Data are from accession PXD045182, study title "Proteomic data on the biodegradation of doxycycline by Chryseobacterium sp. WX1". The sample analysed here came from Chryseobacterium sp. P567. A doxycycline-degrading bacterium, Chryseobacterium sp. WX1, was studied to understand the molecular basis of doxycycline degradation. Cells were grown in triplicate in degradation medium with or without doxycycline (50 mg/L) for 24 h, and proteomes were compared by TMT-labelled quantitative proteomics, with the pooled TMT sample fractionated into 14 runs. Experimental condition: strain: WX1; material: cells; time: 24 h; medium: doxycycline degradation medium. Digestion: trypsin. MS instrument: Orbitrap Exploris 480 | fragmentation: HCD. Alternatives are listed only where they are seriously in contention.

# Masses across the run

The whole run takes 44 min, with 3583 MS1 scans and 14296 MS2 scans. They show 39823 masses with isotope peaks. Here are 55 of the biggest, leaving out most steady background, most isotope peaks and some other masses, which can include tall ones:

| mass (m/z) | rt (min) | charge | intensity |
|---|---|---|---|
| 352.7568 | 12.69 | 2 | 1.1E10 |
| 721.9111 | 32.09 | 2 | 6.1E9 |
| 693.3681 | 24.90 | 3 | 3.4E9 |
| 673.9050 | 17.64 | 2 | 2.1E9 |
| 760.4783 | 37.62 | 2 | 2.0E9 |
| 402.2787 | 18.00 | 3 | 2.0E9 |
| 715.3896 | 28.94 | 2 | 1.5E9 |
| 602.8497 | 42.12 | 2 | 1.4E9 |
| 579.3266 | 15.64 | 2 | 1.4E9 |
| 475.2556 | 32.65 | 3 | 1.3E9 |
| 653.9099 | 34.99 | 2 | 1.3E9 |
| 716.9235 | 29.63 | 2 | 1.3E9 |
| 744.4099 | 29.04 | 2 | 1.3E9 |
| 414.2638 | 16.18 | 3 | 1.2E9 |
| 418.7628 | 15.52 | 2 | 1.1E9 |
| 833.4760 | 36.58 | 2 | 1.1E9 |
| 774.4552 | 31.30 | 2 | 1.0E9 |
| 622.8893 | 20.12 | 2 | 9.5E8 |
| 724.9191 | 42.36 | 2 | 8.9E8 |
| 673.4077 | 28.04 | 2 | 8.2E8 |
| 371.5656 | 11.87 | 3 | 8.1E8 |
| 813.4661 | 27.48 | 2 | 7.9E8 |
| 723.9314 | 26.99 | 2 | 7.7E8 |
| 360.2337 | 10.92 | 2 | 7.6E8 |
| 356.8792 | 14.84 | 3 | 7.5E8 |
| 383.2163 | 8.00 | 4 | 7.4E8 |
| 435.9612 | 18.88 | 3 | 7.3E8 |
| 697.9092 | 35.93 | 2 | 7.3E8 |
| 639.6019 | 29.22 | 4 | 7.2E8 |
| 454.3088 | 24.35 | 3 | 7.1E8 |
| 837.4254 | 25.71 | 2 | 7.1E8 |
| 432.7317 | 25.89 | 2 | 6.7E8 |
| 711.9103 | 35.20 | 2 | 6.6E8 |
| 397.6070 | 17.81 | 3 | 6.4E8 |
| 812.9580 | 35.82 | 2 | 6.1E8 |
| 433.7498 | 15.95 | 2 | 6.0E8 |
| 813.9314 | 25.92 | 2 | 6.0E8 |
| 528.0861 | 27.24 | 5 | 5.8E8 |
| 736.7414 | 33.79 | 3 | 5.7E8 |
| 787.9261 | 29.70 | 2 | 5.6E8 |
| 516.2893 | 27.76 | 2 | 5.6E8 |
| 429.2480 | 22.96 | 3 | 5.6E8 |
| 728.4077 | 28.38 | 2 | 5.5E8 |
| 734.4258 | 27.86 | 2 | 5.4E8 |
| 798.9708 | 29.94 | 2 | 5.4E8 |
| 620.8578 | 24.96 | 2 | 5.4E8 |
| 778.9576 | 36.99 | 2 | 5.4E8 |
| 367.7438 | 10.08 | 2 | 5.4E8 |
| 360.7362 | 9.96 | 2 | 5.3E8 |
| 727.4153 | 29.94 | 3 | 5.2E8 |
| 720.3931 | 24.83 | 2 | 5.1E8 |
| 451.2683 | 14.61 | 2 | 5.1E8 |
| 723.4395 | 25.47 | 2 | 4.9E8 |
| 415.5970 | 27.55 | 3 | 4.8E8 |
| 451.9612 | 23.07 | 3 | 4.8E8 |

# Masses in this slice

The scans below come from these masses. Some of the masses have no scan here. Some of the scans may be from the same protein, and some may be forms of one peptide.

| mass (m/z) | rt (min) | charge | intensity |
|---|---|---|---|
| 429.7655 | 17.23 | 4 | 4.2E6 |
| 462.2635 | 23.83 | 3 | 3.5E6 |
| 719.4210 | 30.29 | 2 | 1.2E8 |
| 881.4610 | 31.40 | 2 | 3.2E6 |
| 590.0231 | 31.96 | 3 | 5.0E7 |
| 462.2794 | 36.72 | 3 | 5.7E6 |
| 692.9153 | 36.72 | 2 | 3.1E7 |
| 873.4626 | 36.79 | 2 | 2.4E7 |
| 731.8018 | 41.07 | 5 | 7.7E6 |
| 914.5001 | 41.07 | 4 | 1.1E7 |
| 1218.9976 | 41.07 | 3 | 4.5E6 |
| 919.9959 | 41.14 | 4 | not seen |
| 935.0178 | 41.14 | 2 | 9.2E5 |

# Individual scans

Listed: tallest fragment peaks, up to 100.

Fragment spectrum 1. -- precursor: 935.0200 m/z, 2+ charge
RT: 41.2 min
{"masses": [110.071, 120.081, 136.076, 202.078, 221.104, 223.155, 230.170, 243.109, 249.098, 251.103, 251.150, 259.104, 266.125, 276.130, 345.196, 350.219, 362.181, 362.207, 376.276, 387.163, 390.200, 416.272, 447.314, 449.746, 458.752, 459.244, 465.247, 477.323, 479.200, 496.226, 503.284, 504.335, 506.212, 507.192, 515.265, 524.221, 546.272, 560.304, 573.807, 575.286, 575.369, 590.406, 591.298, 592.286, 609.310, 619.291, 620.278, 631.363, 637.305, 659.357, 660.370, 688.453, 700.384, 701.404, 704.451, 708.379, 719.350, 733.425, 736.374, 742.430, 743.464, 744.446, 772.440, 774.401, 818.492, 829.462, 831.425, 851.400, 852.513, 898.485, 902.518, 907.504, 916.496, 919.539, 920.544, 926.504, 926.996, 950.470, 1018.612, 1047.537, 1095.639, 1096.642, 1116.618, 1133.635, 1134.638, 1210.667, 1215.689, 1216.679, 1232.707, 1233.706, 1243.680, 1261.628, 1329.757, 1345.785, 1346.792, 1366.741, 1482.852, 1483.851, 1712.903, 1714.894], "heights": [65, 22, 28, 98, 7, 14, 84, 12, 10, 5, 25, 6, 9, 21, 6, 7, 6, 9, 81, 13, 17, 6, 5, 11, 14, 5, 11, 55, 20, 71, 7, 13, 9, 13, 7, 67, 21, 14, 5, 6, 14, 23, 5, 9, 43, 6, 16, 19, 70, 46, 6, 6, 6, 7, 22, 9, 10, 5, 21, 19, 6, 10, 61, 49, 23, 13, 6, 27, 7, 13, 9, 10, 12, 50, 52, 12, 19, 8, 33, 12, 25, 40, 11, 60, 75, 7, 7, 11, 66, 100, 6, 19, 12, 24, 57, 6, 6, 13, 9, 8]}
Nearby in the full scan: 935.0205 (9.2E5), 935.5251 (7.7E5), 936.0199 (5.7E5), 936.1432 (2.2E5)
Proposed sequence: [TMT6plex]-C[Carbamidomethyl]IGVDPFYLAQK[TMT6plex] 90%
Annotated peaks: 120.081 [immonium F] | 136.076 [immonium Y] | 230.170 [tag ion] | 362.207 [a1] | 376.276 [y1] | 390.200 [b1] | 503.284 [b2] | 504.335 [y2] | 560.304 [b3] | 575.369 [y3] | 688.453 [y4] | 774.401 [b5] | 926.504 [precursor-NH3²⁺] | 1095.639 [y7] | 1210.667 [y8]

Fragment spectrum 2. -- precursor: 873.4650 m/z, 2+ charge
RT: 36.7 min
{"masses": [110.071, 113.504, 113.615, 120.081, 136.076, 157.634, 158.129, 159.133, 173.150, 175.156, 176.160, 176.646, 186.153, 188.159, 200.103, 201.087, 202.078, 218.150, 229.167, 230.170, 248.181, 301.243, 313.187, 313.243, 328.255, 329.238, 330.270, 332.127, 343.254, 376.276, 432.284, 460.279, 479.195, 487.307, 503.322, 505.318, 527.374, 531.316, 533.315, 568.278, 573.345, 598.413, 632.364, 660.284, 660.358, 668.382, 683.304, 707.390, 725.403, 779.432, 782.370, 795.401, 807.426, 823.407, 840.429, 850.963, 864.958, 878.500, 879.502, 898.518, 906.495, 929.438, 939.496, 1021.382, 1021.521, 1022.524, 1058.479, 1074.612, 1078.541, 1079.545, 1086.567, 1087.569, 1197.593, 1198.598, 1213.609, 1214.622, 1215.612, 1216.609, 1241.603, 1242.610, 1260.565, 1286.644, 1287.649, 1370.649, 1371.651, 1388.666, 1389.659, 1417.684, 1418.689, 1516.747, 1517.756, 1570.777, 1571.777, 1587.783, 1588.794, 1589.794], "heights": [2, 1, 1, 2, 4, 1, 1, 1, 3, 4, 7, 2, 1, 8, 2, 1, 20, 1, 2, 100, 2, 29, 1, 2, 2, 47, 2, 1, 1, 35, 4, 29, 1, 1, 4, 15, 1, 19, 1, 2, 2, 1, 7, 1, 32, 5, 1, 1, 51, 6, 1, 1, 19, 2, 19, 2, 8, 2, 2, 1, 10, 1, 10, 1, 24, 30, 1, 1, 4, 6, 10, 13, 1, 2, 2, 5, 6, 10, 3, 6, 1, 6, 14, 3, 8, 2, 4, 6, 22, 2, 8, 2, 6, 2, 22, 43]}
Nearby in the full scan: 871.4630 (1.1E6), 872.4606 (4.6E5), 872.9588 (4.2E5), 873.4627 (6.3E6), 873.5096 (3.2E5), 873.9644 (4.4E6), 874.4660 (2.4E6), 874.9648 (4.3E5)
Proposed sequence: [TMT6plex]-VMAEFVDGYEK[TMT6plex] 99%
Annotated peaks: 120.081 [immonium F] | 136.076 [immonium Y] | 201.087 [int AE] | 230.170 [tag ion] | 301.243 [a1] | 329.238 [b1] | 332.127 [int MAE] | 376.276 [y1] | 432.284 [a2] | 460.279 [b2] | 479.195 [int MAEF] | 487.307 [y2-H2O] | 503.322 [a3] | 505.318 [y2] | 531.316 [b3] | 632.364 [a4] | 660.358 [b4] | 668.382 [y3] | 707.390 [y4-H2O] | 725.403 [y4] | 779.432 [a5] | 807.426 [b5] | 823.407 [y5-NH3] | 840.429 [y5] | 878.500 [a6] | 879.502 [a6 iso1] | 906.495 [b6] | 939.496 [y6] | 1021.521 [b7] | 1022.524 [b7 iso1] | 1078.541 [b8] | 1079.545 [b8 iso1] | 1086.567 [y7] | 1087.569 [y7 iso1] | 1197.593 [y8-H2O] | 1198.598 [y8-H2O iso1] | 1213.609 [a9] | 1215.612 [y8] | 1241.603 [b9] | 1286.644 [y9] | 1370.649 [b10] | 1417.684 [y10]

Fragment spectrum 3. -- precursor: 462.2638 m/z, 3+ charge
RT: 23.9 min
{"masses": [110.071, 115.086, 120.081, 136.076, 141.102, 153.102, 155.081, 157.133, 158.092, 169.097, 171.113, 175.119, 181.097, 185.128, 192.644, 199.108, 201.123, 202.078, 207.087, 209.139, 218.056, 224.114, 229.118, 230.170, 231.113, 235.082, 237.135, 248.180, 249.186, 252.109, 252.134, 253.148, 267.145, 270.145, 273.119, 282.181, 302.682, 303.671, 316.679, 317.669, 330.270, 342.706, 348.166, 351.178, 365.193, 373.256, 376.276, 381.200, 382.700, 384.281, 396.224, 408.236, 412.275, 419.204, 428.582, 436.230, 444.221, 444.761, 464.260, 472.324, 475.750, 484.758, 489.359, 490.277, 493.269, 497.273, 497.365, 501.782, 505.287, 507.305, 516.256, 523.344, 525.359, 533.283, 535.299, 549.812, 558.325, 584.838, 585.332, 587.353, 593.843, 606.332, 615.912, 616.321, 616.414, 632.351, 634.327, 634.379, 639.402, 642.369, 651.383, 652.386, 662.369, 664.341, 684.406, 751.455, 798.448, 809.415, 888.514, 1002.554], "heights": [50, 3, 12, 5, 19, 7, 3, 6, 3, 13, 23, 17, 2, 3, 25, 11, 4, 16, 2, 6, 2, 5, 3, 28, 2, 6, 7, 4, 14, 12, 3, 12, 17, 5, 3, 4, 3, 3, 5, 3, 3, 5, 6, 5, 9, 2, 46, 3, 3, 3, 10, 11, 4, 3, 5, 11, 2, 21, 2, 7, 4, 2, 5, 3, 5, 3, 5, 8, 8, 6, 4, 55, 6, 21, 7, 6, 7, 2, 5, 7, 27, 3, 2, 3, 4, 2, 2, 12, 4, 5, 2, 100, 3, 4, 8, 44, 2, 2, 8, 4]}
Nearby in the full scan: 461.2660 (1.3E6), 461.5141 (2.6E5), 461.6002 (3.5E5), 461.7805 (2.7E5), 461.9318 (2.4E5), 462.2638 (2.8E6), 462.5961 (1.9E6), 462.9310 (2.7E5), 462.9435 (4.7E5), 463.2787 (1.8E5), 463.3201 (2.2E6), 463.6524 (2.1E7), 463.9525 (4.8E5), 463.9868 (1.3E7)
Proposed sequence: TPALNHVEFK[TMT6plex] 99%
Annotated peaks: 110.071 [immonium H] | 120.081 [immonium F] | 141.102 [int PA-CO] | 157.133 [int AL-CO] | 169.097 [int PA] | 171.113 [a2] | 181.097 [b2-H2O] | 185.128 [int AL] | 199.108 [b2] | 201.123 [int VE-CO] | 209.139 [int HV-CO] | 224.114 [int NH-CO] | 229.118 [int VE] | 230.170 [tag ion] | 237.135 [int HV] | 252.109 [int NH] | 252.134 [b3-H2O] | 270.145 [b3] | 282.181 [int PAL] | 317.669 [b6²⁺] | 351.178 [int NHV] | 365.193 [int LNH] | 376.276 [y1] | 396.224 [int PALN] | 428.582 [y9³⁺] | 436.230 [int ALNH] | 444.761 [y5²⁺] | 464.260 [int LNHV] | 493.269 [y6-NH3²⁺] | 497.273 [b5] | 501.782 [y6²⁺] | 523.344 [y2] | 533.283 [int PALNH] | 549.812 [y7-NH3²⁺] | 558.325 [y7²⁺] | 584.838 [y8-H2O²⁺] | 585.332 [y8-NH3²⁺] | 593.843 [y8²⁺] | 606.332 [a6] | 616.321 [b6-H2O] | 632.351 [int PALNHV] | 634.327 [b6] | 634.379 [y3-H2O] | 642.369 [y9²⁺] | 652.386 [y3] | 751.455 [y4] | 888.514 [y5] | 1002.554 [y6]

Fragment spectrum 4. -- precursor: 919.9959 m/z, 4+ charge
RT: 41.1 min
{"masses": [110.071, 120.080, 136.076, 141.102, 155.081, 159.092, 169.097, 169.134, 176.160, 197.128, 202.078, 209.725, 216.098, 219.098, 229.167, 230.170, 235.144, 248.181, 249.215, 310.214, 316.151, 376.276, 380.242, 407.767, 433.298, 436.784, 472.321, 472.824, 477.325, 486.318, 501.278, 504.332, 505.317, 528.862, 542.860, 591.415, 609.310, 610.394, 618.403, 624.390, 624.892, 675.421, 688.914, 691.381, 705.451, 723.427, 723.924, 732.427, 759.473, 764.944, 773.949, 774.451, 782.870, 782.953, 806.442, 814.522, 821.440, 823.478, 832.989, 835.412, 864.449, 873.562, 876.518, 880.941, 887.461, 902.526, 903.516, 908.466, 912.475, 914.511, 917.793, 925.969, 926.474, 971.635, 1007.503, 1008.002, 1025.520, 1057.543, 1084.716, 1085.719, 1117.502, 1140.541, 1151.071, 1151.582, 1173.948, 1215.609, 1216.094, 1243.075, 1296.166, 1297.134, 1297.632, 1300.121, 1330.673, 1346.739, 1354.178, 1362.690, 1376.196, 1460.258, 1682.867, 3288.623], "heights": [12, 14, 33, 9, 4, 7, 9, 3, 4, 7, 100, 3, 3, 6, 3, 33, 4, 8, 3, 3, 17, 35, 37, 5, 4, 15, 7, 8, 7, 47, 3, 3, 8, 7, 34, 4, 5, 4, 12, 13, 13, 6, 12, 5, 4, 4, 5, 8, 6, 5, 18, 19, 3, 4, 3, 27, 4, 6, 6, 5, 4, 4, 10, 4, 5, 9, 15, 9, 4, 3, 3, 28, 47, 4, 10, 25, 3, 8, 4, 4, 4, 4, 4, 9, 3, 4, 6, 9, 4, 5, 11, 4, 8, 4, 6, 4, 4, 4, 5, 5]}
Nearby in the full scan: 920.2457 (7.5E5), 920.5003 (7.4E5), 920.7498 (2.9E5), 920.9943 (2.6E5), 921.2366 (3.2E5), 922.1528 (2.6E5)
Proposed sequence: [TMT6plex]-K[TMT6plex]GDIVIYESTVYPGVTEEEC[Carbamidomethyl]IPVLEK[TMT6plex] with a sodium ion in place of a proton (+21.982 Da) (unlocalised) 90%
Annotated peaks: 136.076 [immonium Y] | 230.170 [tag ion] | 310.214 [int IPV] | 376.276 [y1] | 380.242 [b3²⁺] | 407.767 [y5²⁺] | 436.784 [b4²⁺] | 486.318 [b5²⁺] | 505.317 [y2] | 542.860 [b6²⁺] | 618.403 [y3] | 624.390 [b7²⁺] | 624.892 [b7²⁺ iso1] | 688.914 [b8²⁺] | 723.427 [b9-H2O²⁺] | 723.924 [b9-NH3²⁺] | 732.427 [b9²⁺] | 759.473 [b3] | 773.949 [b10-H2O²⁺] | 774.451 [b10-H2O²⁺ iso1] | 782.953 [b10²⁺] | 814.522 [y5] | 823.478 [b11-H2O²⁺] | 925.969 [y14²⁺] | 926.474 [y14²⁺ iso1] | 971.635 [b5] | 1007.503 [y15²⁺] | 1084.716 [b6] | 1085.719 [b6 iso1] | 1151.071 [y18²⁺] | 1151.582 [y18²⁺ iso1] | 1215.609 [y19²⁺] | 1297.134 [y20²⁺] | 1297.632 [y20²⁺ iso1]

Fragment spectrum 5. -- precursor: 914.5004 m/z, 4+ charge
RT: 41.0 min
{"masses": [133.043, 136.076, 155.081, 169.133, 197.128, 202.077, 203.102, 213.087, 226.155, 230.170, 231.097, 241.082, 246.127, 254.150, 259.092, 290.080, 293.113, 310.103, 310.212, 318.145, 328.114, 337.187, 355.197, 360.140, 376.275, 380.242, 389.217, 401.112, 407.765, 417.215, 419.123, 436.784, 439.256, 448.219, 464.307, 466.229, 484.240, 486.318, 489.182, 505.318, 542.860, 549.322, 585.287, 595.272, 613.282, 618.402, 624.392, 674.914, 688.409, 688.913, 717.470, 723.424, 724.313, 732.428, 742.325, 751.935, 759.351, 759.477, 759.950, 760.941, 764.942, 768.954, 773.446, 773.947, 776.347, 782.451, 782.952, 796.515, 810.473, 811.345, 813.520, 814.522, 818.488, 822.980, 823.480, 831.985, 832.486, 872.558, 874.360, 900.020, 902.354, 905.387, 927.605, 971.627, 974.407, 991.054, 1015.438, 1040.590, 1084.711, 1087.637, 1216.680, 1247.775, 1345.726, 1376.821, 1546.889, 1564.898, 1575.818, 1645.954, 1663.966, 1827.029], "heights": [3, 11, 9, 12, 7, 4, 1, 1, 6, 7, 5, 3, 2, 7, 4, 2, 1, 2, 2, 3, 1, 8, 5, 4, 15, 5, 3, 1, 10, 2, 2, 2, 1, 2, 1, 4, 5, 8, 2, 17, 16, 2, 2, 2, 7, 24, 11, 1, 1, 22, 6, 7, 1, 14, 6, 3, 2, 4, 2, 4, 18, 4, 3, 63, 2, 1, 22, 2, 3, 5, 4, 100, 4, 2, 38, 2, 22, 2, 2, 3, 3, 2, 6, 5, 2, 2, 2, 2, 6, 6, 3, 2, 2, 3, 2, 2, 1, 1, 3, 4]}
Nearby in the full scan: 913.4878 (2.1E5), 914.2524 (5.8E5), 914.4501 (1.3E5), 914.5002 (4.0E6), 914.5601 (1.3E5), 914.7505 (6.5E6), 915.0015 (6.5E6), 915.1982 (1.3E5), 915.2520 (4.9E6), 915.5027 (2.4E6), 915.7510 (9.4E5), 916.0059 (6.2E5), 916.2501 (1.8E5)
Relative to scan 4, this peptide measures about 21.98 Da lighter. Recurring here: scan 4's b8²⁺, b9²⁺, b10²⁺, y1, y2, y3, y5 and y5²⁺.
Proposed sequence: [TMT6plex]-K[TMT6plex]GDIVIYESTVYPGVTEEEC[Carbamidomethyl]IPVLEK[TMT6plex] 99%
Annotated peaks: 133.043 [immonium C(cam)] | 136.076 [immonium Y] | 155.081 [int PG] | 169.133 [int PV-CO] | 197.128 [int PV] | 203.102 [int TE-CO] | 213.087 [int TE-H2O] | 230.170 [tag ion] | 231.097 [int TE] | 241.082 [int EE-H2O] | 254.150 [int PGV] | 259.092 [int EE] | 290.080 [int EC[Carbamidomethyl]] | 293.113 [int YE] | 310.212 [int IPV] | 318.145 [int YPG] | 355.197 [int PGVT] | 360.140 [int TEE] | 376.275 [y1] | 380.242 [b3²⁺] | 401.112 [int EEC[Carbamidomethyl]-H2O] | 407.765 [y5²⁺] | 417.215 [int VYPG] | 419.123 [int EEC[Carbamidomethyl]] | 436.784 [b4²⁺] | 439.256 [int PVLE] | 464.307 [y6²⁺] | 484.240 [int PGVTE] | 486.318 [b5²⁺] | 489.182 [int TEEE] | 505.318 [y2] | 542.860 [b6²⁺] | 613.282 [int PGVTEE] | 618.402 [y3] | 624.392 [b7²⁺] | 688.913 [b8²⁺] | 717.470 [y4] | 723.424 [b9-H2O²⁺] | 732.428 [b9²⁺] | 759.477 [b3] | 773.947 [b10-H2O²⁺] | 782.952 [b10²⁺] | 796.515 [y5-H2O] | 814.522 [y5] | 823.480 [b11-H2O²⁺] | 832.486 [b11²⁺] | 872.558 [b4] | 927.605 [y6] | 971.627 [b5] | 991.054 [b14²⁺] | 1040.590 [b15²⁺] | 1084.711 [b6] | 1087.637 [y7] | 1216.680 [y8] | 1247.775 [b7] | 1345.726 [y9] | 1376.821 [b8] | 1546.889 [b10-H2O] | 1564.898 [b10] | 1575.818 [y11] | 1645.954 [b11-H2O] | 1663.966 [b11] | 1827.029 [b12]

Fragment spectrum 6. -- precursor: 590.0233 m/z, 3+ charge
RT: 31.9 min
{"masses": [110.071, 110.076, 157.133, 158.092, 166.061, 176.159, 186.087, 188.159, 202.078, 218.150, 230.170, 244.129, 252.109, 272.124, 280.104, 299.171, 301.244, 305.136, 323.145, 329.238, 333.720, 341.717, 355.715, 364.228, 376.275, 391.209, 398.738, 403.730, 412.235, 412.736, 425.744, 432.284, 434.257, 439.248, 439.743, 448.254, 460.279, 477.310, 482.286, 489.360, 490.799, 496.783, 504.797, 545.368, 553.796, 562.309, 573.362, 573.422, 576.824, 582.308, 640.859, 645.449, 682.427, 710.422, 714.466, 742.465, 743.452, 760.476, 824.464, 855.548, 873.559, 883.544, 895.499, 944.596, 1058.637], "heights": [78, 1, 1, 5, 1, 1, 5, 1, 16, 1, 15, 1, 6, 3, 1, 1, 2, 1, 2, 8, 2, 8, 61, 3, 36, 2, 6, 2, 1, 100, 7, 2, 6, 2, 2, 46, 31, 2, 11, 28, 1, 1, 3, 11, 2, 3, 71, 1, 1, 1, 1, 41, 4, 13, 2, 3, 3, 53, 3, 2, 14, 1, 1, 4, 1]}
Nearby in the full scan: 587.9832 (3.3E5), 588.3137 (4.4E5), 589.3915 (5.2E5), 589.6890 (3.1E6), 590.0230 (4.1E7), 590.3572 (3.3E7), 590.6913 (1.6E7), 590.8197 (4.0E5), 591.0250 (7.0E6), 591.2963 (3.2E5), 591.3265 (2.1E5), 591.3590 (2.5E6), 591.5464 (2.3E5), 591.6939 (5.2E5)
Proposed sequence: [TMT6plex]-VMIHNALN[Deamidated]GVIK[TMT6plex] 99%
Annotated peaks: 110.071 [immonium H] | 158.092 [int NA-CO] | 186.087 [int NA] | 230.170 [tag ion] | 252.109 [int HN] | 272.124 [int N[Deamidated]GV] | 299.171 [int NAL] | 301.244 [a1] | 323.145 [int HNA] | 329.238 [b1] | 355.715 [b4²⁺] | 376.275 [y1] | 403.730 [b5-H2O²⁺] | 412.736 [b5²⁺] | 432.284 [a2] | 439.248 [b6-H2O²⁺] | 439.743 [b6-NH3²⁺] | 448.254 [b6²⁺] | 460.279 [b2] | 489.360 [y2] | 504.797 [b7²⁺] | 545.368 [a3] | 553.796 [b8-NH3²⁺] | 562.309 [b8²⁺] | 573.362 [b3] | 582.308 [b9-NH3²⁺] | 645.449 [y4] | 682.427 [a4] | 710.422 [b4] | 743.452 [y5-NH3] | 760.476 [y5] | 824.464 [b5] | 873.559 [y6] | 895.499 [b6] | 944.596 [y7] | 1058.637 [y8]

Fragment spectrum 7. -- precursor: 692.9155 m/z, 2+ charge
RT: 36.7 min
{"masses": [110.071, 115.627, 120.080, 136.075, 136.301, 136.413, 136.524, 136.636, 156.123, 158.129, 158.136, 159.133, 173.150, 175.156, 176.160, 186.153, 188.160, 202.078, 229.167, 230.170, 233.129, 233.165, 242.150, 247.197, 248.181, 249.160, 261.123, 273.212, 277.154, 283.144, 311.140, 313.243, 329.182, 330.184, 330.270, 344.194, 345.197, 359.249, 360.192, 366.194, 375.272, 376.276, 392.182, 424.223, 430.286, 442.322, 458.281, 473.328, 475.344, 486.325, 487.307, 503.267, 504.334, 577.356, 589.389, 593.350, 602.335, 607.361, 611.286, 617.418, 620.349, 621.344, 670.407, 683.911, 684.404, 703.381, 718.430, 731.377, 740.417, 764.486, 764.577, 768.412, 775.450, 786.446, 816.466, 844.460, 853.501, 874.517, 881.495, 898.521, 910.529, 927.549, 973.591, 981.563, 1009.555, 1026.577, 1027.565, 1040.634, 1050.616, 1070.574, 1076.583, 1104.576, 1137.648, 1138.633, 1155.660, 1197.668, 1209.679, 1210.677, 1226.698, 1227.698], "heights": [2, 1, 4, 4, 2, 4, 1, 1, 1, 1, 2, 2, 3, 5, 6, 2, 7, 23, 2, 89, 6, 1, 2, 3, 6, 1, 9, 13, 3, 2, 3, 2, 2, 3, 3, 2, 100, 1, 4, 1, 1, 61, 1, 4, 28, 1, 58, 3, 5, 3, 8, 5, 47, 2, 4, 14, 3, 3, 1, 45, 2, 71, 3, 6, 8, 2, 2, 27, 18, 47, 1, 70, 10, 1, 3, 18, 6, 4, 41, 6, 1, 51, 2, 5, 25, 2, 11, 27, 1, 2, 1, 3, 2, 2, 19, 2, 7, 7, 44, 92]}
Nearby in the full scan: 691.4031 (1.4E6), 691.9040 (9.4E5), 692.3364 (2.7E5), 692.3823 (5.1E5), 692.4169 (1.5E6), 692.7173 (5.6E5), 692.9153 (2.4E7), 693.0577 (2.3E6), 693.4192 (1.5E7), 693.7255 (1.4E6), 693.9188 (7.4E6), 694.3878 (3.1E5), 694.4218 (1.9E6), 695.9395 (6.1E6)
Proposed sequence: [TMT6plex]-DIYFLQK[TMT6plex] 90%
Annotated peaks: 120.080 [immonium F] | 136.075 [immonium Y] | 230.170 [tag ion] | 242.150 [int LQ] | 249.160 [int IY-CO] | 277.154 [int IY] | 283.144 [int YF-CO] | 311.140 [int YF] | 345.197 [b1] | 359.249 [y1-NH3] | 376.276 [y1] | 424.223 [int IYF] | 430.286 [a2] | 458.281 [b2] | 486.325 [y2-H2O] | 487.307 [y2-NH3] | 504.334 [y2] | 593.350 [a3] | 617.418 [y3] | 621.344 [b3] | 683.911 [precursor-H2O²⁺] | 684.404 [precursor-NH3²⁺] | 740.417 [a4] | 764.486 [y4] | 768.412 [b4] | 853.501 [a5] | 881.495 [b5] | 910.529 [y5-NH3] | 927.549 [y5] | 981.563 [a6] | 1009.555 [b6] | 1040.634 [y6]

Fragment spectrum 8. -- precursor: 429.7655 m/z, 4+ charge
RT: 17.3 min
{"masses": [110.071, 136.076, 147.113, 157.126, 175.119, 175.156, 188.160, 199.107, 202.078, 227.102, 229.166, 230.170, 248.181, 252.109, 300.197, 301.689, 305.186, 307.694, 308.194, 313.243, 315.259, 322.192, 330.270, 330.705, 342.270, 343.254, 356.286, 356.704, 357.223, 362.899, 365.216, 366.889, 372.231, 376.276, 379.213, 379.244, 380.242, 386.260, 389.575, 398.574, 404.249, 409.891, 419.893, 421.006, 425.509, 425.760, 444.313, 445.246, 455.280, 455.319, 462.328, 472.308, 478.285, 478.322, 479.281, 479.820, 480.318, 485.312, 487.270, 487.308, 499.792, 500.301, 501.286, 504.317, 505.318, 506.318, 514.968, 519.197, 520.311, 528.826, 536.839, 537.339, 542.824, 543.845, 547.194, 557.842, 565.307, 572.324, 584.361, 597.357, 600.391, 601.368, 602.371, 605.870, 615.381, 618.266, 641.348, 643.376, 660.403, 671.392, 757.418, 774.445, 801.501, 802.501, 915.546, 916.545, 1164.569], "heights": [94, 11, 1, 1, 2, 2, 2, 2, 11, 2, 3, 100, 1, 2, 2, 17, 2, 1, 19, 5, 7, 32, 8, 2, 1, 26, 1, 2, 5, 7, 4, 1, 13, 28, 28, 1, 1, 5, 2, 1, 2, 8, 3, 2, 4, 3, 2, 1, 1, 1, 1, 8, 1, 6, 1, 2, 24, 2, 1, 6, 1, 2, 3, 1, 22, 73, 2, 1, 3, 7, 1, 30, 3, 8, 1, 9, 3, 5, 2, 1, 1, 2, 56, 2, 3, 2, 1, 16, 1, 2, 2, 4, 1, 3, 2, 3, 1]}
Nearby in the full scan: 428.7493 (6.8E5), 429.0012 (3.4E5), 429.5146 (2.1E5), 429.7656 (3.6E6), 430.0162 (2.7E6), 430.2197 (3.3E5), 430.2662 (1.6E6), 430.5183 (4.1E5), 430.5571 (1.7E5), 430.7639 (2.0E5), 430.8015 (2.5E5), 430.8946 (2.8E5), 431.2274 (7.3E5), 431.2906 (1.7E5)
Proposed sequence: [TMT6plex]-IYHNK[TMT6plex]PEK[TMT6plex] 99%
Annotated peaks: 110.071 [immonium H] | 136.076 [immonium Y] | 199.107 [int PE-CO] | 227.102 [int PE] | 230.170 [tag ion] | 252.109 [int HN] | 301.689 [y3²⁺] | 315.259 [a1] | 322.192 [b3²⁺] | 343.254 [b1] | 372.231 [b5³⁺] | 376.276 [y1] | 379.213 [b4²⁺] | 404.249 [y6³⁺] | 425.509 [precursor-NH3⁴⁺] | 425.760 [precursor-NH3⁴⁺ iso1] | 444.313 [int NK[TMT6plex]-CO] | 455.319 [int K[TMT6plex]P] | 472.308 [int NK[TMT6plex]] | 478.322 [a2] | 480.318 [y4²⁺] | 487.308 [y2-H2O] | 505.318 [y2] | 506.318 [b2] | 528.826 [y5-NH3²⁺] | 537.339 [y5²⁺] | 557.842 [b5²⁺] | 584.361 [y3-H2O] | 602.371 [y3] | 605.870 [y6²⁺] | 615.381 [a3] | 643.376 [b3] | 757.418 [b4]

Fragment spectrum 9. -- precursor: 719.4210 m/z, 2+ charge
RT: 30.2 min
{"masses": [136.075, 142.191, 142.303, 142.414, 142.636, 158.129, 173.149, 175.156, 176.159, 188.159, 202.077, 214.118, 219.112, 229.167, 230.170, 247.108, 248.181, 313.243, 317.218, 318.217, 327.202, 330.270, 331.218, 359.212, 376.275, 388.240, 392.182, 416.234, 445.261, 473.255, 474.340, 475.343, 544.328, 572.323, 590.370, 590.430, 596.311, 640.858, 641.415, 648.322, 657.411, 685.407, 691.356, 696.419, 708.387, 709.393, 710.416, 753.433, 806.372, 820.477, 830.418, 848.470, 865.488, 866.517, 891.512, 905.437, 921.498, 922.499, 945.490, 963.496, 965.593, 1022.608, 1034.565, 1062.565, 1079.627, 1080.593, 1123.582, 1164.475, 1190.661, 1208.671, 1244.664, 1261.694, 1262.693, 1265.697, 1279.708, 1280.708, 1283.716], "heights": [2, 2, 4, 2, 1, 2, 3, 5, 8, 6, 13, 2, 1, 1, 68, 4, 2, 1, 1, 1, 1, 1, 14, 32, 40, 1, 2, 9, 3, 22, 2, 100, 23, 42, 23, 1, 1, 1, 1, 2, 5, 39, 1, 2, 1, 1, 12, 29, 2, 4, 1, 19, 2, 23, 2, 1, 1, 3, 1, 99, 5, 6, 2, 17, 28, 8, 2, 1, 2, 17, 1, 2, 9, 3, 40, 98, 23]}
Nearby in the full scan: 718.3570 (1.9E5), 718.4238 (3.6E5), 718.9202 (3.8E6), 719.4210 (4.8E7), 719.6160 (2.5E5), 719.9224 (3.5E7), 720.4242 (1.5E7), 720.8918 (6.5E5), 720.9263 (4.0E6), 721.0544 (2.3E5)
Proposed sequence: [TMT6plex]-EGGVLYDVK[TMT6plex] 99%
Annotated peaks: 136.075 [immonium Y] | 214.118 [int GGV] | 230.170 [tag ion] | 327.202 [int GGVL] | 331.218 [a1] | 359.212 [b1] | 376.275 [y1] | 388.240 [a2] | 392.182 [int LYD] | 416.234 [b2] | 445.261 [a3] | 473.255 [b3] | 475.343 [y2] | 544.328 [a4] | 572.323 [b4] | 590.370 [y3] | 657.411 [a5] | 685.407 [b5] | 710.416 [precursor-H2O²⁺] | 753.433 [y4] | 820.477 [a6] | 848.470 [b6] | 866.517 [y5] | 945.490 [b7-H2O] | 963.496 [b7] | 965.593 [y6] | 1022.608 [y7] | 1034.565 [a8] | 1062.565 [b8] | 1079.627 [y8]

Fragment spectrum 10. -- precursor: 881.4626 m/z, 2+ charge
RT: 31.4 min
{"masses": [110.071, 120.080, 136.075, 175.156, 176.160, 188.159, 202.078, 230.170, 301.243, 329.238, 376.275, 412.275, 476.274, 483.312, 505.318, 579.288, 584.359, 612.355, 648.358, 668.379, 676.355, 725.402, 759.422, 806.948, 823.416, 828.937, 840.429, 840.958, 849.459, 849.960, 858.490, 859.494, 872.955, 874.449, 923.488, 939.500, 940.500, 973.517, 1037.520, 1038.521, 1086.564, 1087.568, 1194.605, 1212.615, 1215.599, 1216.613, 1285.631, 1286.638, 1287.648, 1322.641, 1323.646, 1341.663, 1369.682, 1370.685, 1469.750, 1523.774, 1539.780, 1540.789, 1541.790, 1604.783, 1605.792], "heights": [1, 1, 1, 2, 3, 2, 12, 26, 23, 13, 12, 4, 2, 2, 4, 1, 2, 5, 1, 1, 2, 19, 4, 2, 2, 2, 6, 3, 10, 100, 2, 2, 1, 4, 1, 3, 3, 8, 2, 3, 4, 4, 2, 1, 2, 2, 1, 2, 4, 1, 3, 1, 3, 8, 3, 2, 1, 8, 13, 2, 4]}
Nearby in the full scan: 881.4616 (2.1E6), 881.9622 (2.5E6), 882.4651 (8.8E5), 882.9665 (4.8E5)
Against scan 2, this peptide measures about 16.00 Da heavier. Shared peaks include that scan's y2, y3, y4, y5, y6, y7, y8 and y9. Moved by the same mass: scan 2's b2 to 476.274, b4 to 676.355, b5 to 823.416, b7 to 1037.520.
Proposed sequence: [TMT6plex]-VM[Oxidation]AEFVDGYEK[TMT6plex] 99%
Annotated peaks: 120.080 [immonium F] | 136.075 [immonium Y] | 230.170 [tag ion] | 301.243 [a1] | 329.238 [b1] | 376.275 [y1] | 412.275 [b2-CH4SO] | 476.274 [b2] | 483.312 [b3-CH4SO] | 505.318 [y2] | 612.355 [b4-CH4SO] | 648.358 [a4] | 668.379 [y3] | 676.355 [b4] | 725.402 [y4] | 759.422 [b5-CH4SO] | 823.416 [b5] | 840.429 [y5] | 849.459 [precursor-CH4SO²⁺] | 858.490 [b6-CH4SO] | 859.494 [b6-CH4SO iso1] | 872.955 [precursor-NH3²⁺] | 939.500 [y6] | 973.517 [b7-CH4SO] | 1037.520 [b7] | 1086.564 [y7] | 1087.568 [y7 iso1] | 1215.599 [y8] | 1216.613 [y8 iso1] | 1286.638 [y9] | 1322.641 [b10-CH4SO] | 1369.682 [y10-CH4SO]

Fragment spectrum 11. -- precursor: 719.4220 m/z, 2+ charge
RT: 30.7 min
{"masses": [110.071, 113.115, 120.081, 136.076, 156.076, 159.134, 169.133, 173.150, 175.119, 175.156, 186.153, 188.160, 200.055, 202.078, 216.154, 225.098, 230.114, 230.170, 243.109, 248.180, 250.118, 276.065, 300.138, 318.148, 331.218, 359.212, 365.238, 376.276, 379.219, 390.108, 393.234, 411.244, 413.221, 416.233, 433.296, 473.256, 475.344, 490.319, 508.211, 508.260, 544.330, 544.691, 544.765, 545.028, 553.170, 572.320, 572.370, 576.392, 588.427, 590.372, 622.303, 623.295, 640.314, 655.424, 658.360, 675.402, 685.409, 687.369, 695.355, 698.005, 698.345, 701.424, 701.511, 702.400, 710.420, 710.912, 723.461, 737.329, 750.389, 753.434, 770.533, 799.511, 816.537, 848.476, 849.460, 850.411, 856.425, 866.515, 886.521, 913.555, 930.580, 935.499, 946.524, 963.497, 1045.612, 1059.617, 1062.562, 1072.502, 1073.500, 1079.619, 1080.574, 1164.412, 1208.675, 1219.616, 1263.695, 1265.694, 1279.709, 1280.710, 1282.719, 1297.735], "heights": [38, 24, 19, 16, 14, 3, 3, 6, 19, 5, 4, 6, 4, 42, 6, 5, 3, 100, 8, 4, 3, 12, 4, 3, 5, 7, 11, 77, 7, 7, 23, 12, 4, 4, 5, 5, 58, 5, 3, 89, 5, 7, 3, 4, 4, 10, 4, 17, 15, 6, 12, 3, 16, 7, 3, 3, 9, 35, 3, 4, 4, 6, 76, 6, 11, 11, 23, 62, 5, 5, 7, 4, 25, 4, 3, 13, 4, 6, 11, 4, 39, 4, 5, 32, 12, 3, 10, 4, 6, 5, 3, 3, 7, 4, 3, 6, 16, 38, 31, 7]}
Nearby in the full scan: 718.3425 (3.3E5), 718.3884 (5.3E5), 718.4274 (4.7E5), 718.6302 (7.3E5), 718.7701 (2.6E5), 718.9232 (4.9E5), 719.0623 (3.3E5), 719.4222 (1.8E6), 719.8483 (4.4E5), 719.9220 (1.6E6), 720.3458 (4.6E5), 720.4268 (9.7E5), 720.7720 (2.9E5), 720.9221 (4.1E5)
The same precursor as scan 9. Recurring here: that scan's b7, b8, y1, y2, y3, y4, y5 and y8.
Proposed sequence: [TMT6plex]-EGGVLYDVK[TMT6plex] 99%
Annotated peaks: 136.076 [immonium Y] | 230.170 [tag ion] | 331.218 [a1] | 359.212 [b1] | 376.276 [y1] | 416.233 [b2] | 473.256 [b3] | 475.344 [y2] | 544.330 [a4] | 572.320 [b4] | 590.372 [y3] | 685.409 [b5] | 710.420 [precursor-H2O²⁺] | 710.912 [precursor-NH3²⁺] | 753.434 [y4] | 848.476 [b6] | 866.515 [y5] | 935.499 [a7] | 963.497 [b7] | 1062.562 [b8] | 1079.619 [y8]

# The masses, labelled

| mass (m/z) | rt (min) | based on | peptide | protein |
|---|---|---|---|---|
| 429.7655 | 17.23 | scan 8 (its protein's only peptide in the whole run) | [TMT6plex]-IYHNK[TMT6plex]PEK[TMT6plex] | ABC transporter permease (A0A411DSS9) (rests on one peptide) |
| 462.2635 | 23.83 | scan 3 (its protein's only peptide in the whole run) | TPALNHVEFK[TMT6plex] | YchJ family protein (A0A411DPC8) (rests on one peptide) |
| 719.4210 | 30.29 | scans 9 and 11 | [TMT6plex]-EGGVLYDVK[TMT6plex] | Nucleotide sugar dehydrogenase (A0A411DQT2) |
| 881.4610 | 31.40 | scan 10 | [TMT6plex]-VM[Oxidation]AEFVDGYEK[TMT6plex] | Cytokinin riboside 5'-monophosphate phosphoribohydrolase (A0A0N0IWQ6) |
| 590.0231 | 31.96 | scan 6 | [TMT6plex]-VMIHNALN[Deamidated]GVIK[TMT6plex] | Efflux RND transporter periplasmic adaptor subunit (A0A411DRV0) |
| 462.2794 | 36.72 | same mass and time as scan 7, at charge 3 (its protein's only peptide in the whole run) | [TMT6plex]-DIYFLQK[TMT6plex] | Uncharacterized protein (A0A411DN47) (rests on one peptide) |
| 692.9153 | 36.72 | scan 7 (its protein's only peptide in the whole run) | [TMT6plex]-DIYFLQK[TMT6plex] | Uncharacterized protein (A0A411DN47) (rests on one peptide) |
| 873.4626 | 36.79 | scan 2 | [TMT6plex]-VMAEFVDGYEK[TMT6plex] | Cytokinin riboside 5'-monophosphate phosphoribohydrolase (A0A0N0IWQ6) |
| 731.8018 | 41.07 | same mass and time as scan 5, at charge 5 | [TMT6plex]-K[TMT6plex]GDIVIYESTVYPGVTEEEC[Carbamidomethyl]IPVLEK[TMT6plex] | Nucleotide sugar dehydrogenase (A0A411DQT2) |
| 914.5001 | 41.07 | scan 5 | [TMT6plex]-K[TMT6plex]GDIVIYESTVYPGVTEEEC[Carbamidomethyl]IPVLEK[TMT6plex] | Nucleotide sugar dehydrogenase (A0A411DQT2) |
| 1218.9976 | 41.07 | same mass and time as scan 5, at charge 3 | [TMT6plex]-K[TMT6plex]GDIVIYESTVYPGVTEEEC[Carbamidomethyl]IPVLEK[TMT6plex] | Nucleotide sugar dehydrogenase (A0A411DQT2) |
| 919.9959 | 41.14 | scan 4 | [TMT6plex]-K[TMT6plex]GDIVIYESTVYPGVTEEEC[Carbamidomethyl]IPVLEK[TMT6plex], carrying a sodium ion in place of a proton (+21.982 Da) at an undetermined site | Nucleotide sugar dehydrogenase (A0A411DQT2) |
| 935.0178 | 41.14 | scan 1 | [TMT6plex]-C[Carbamidomethyl]IGVDPFYLAQK[TMT6plex] | Nucleotide sugar dehydrogenase (A0A411DQT2) |

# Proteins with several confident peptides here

- Scans 1, 4, 5, 9 and 11: 3 peptides of Nucleotide sugar dehydrogenase (EU348_16750, A0A411DQT2, Chryseobacterium indologenes). These scans cover residues 121-146, 270-281 and 413-421 of its 431 residues.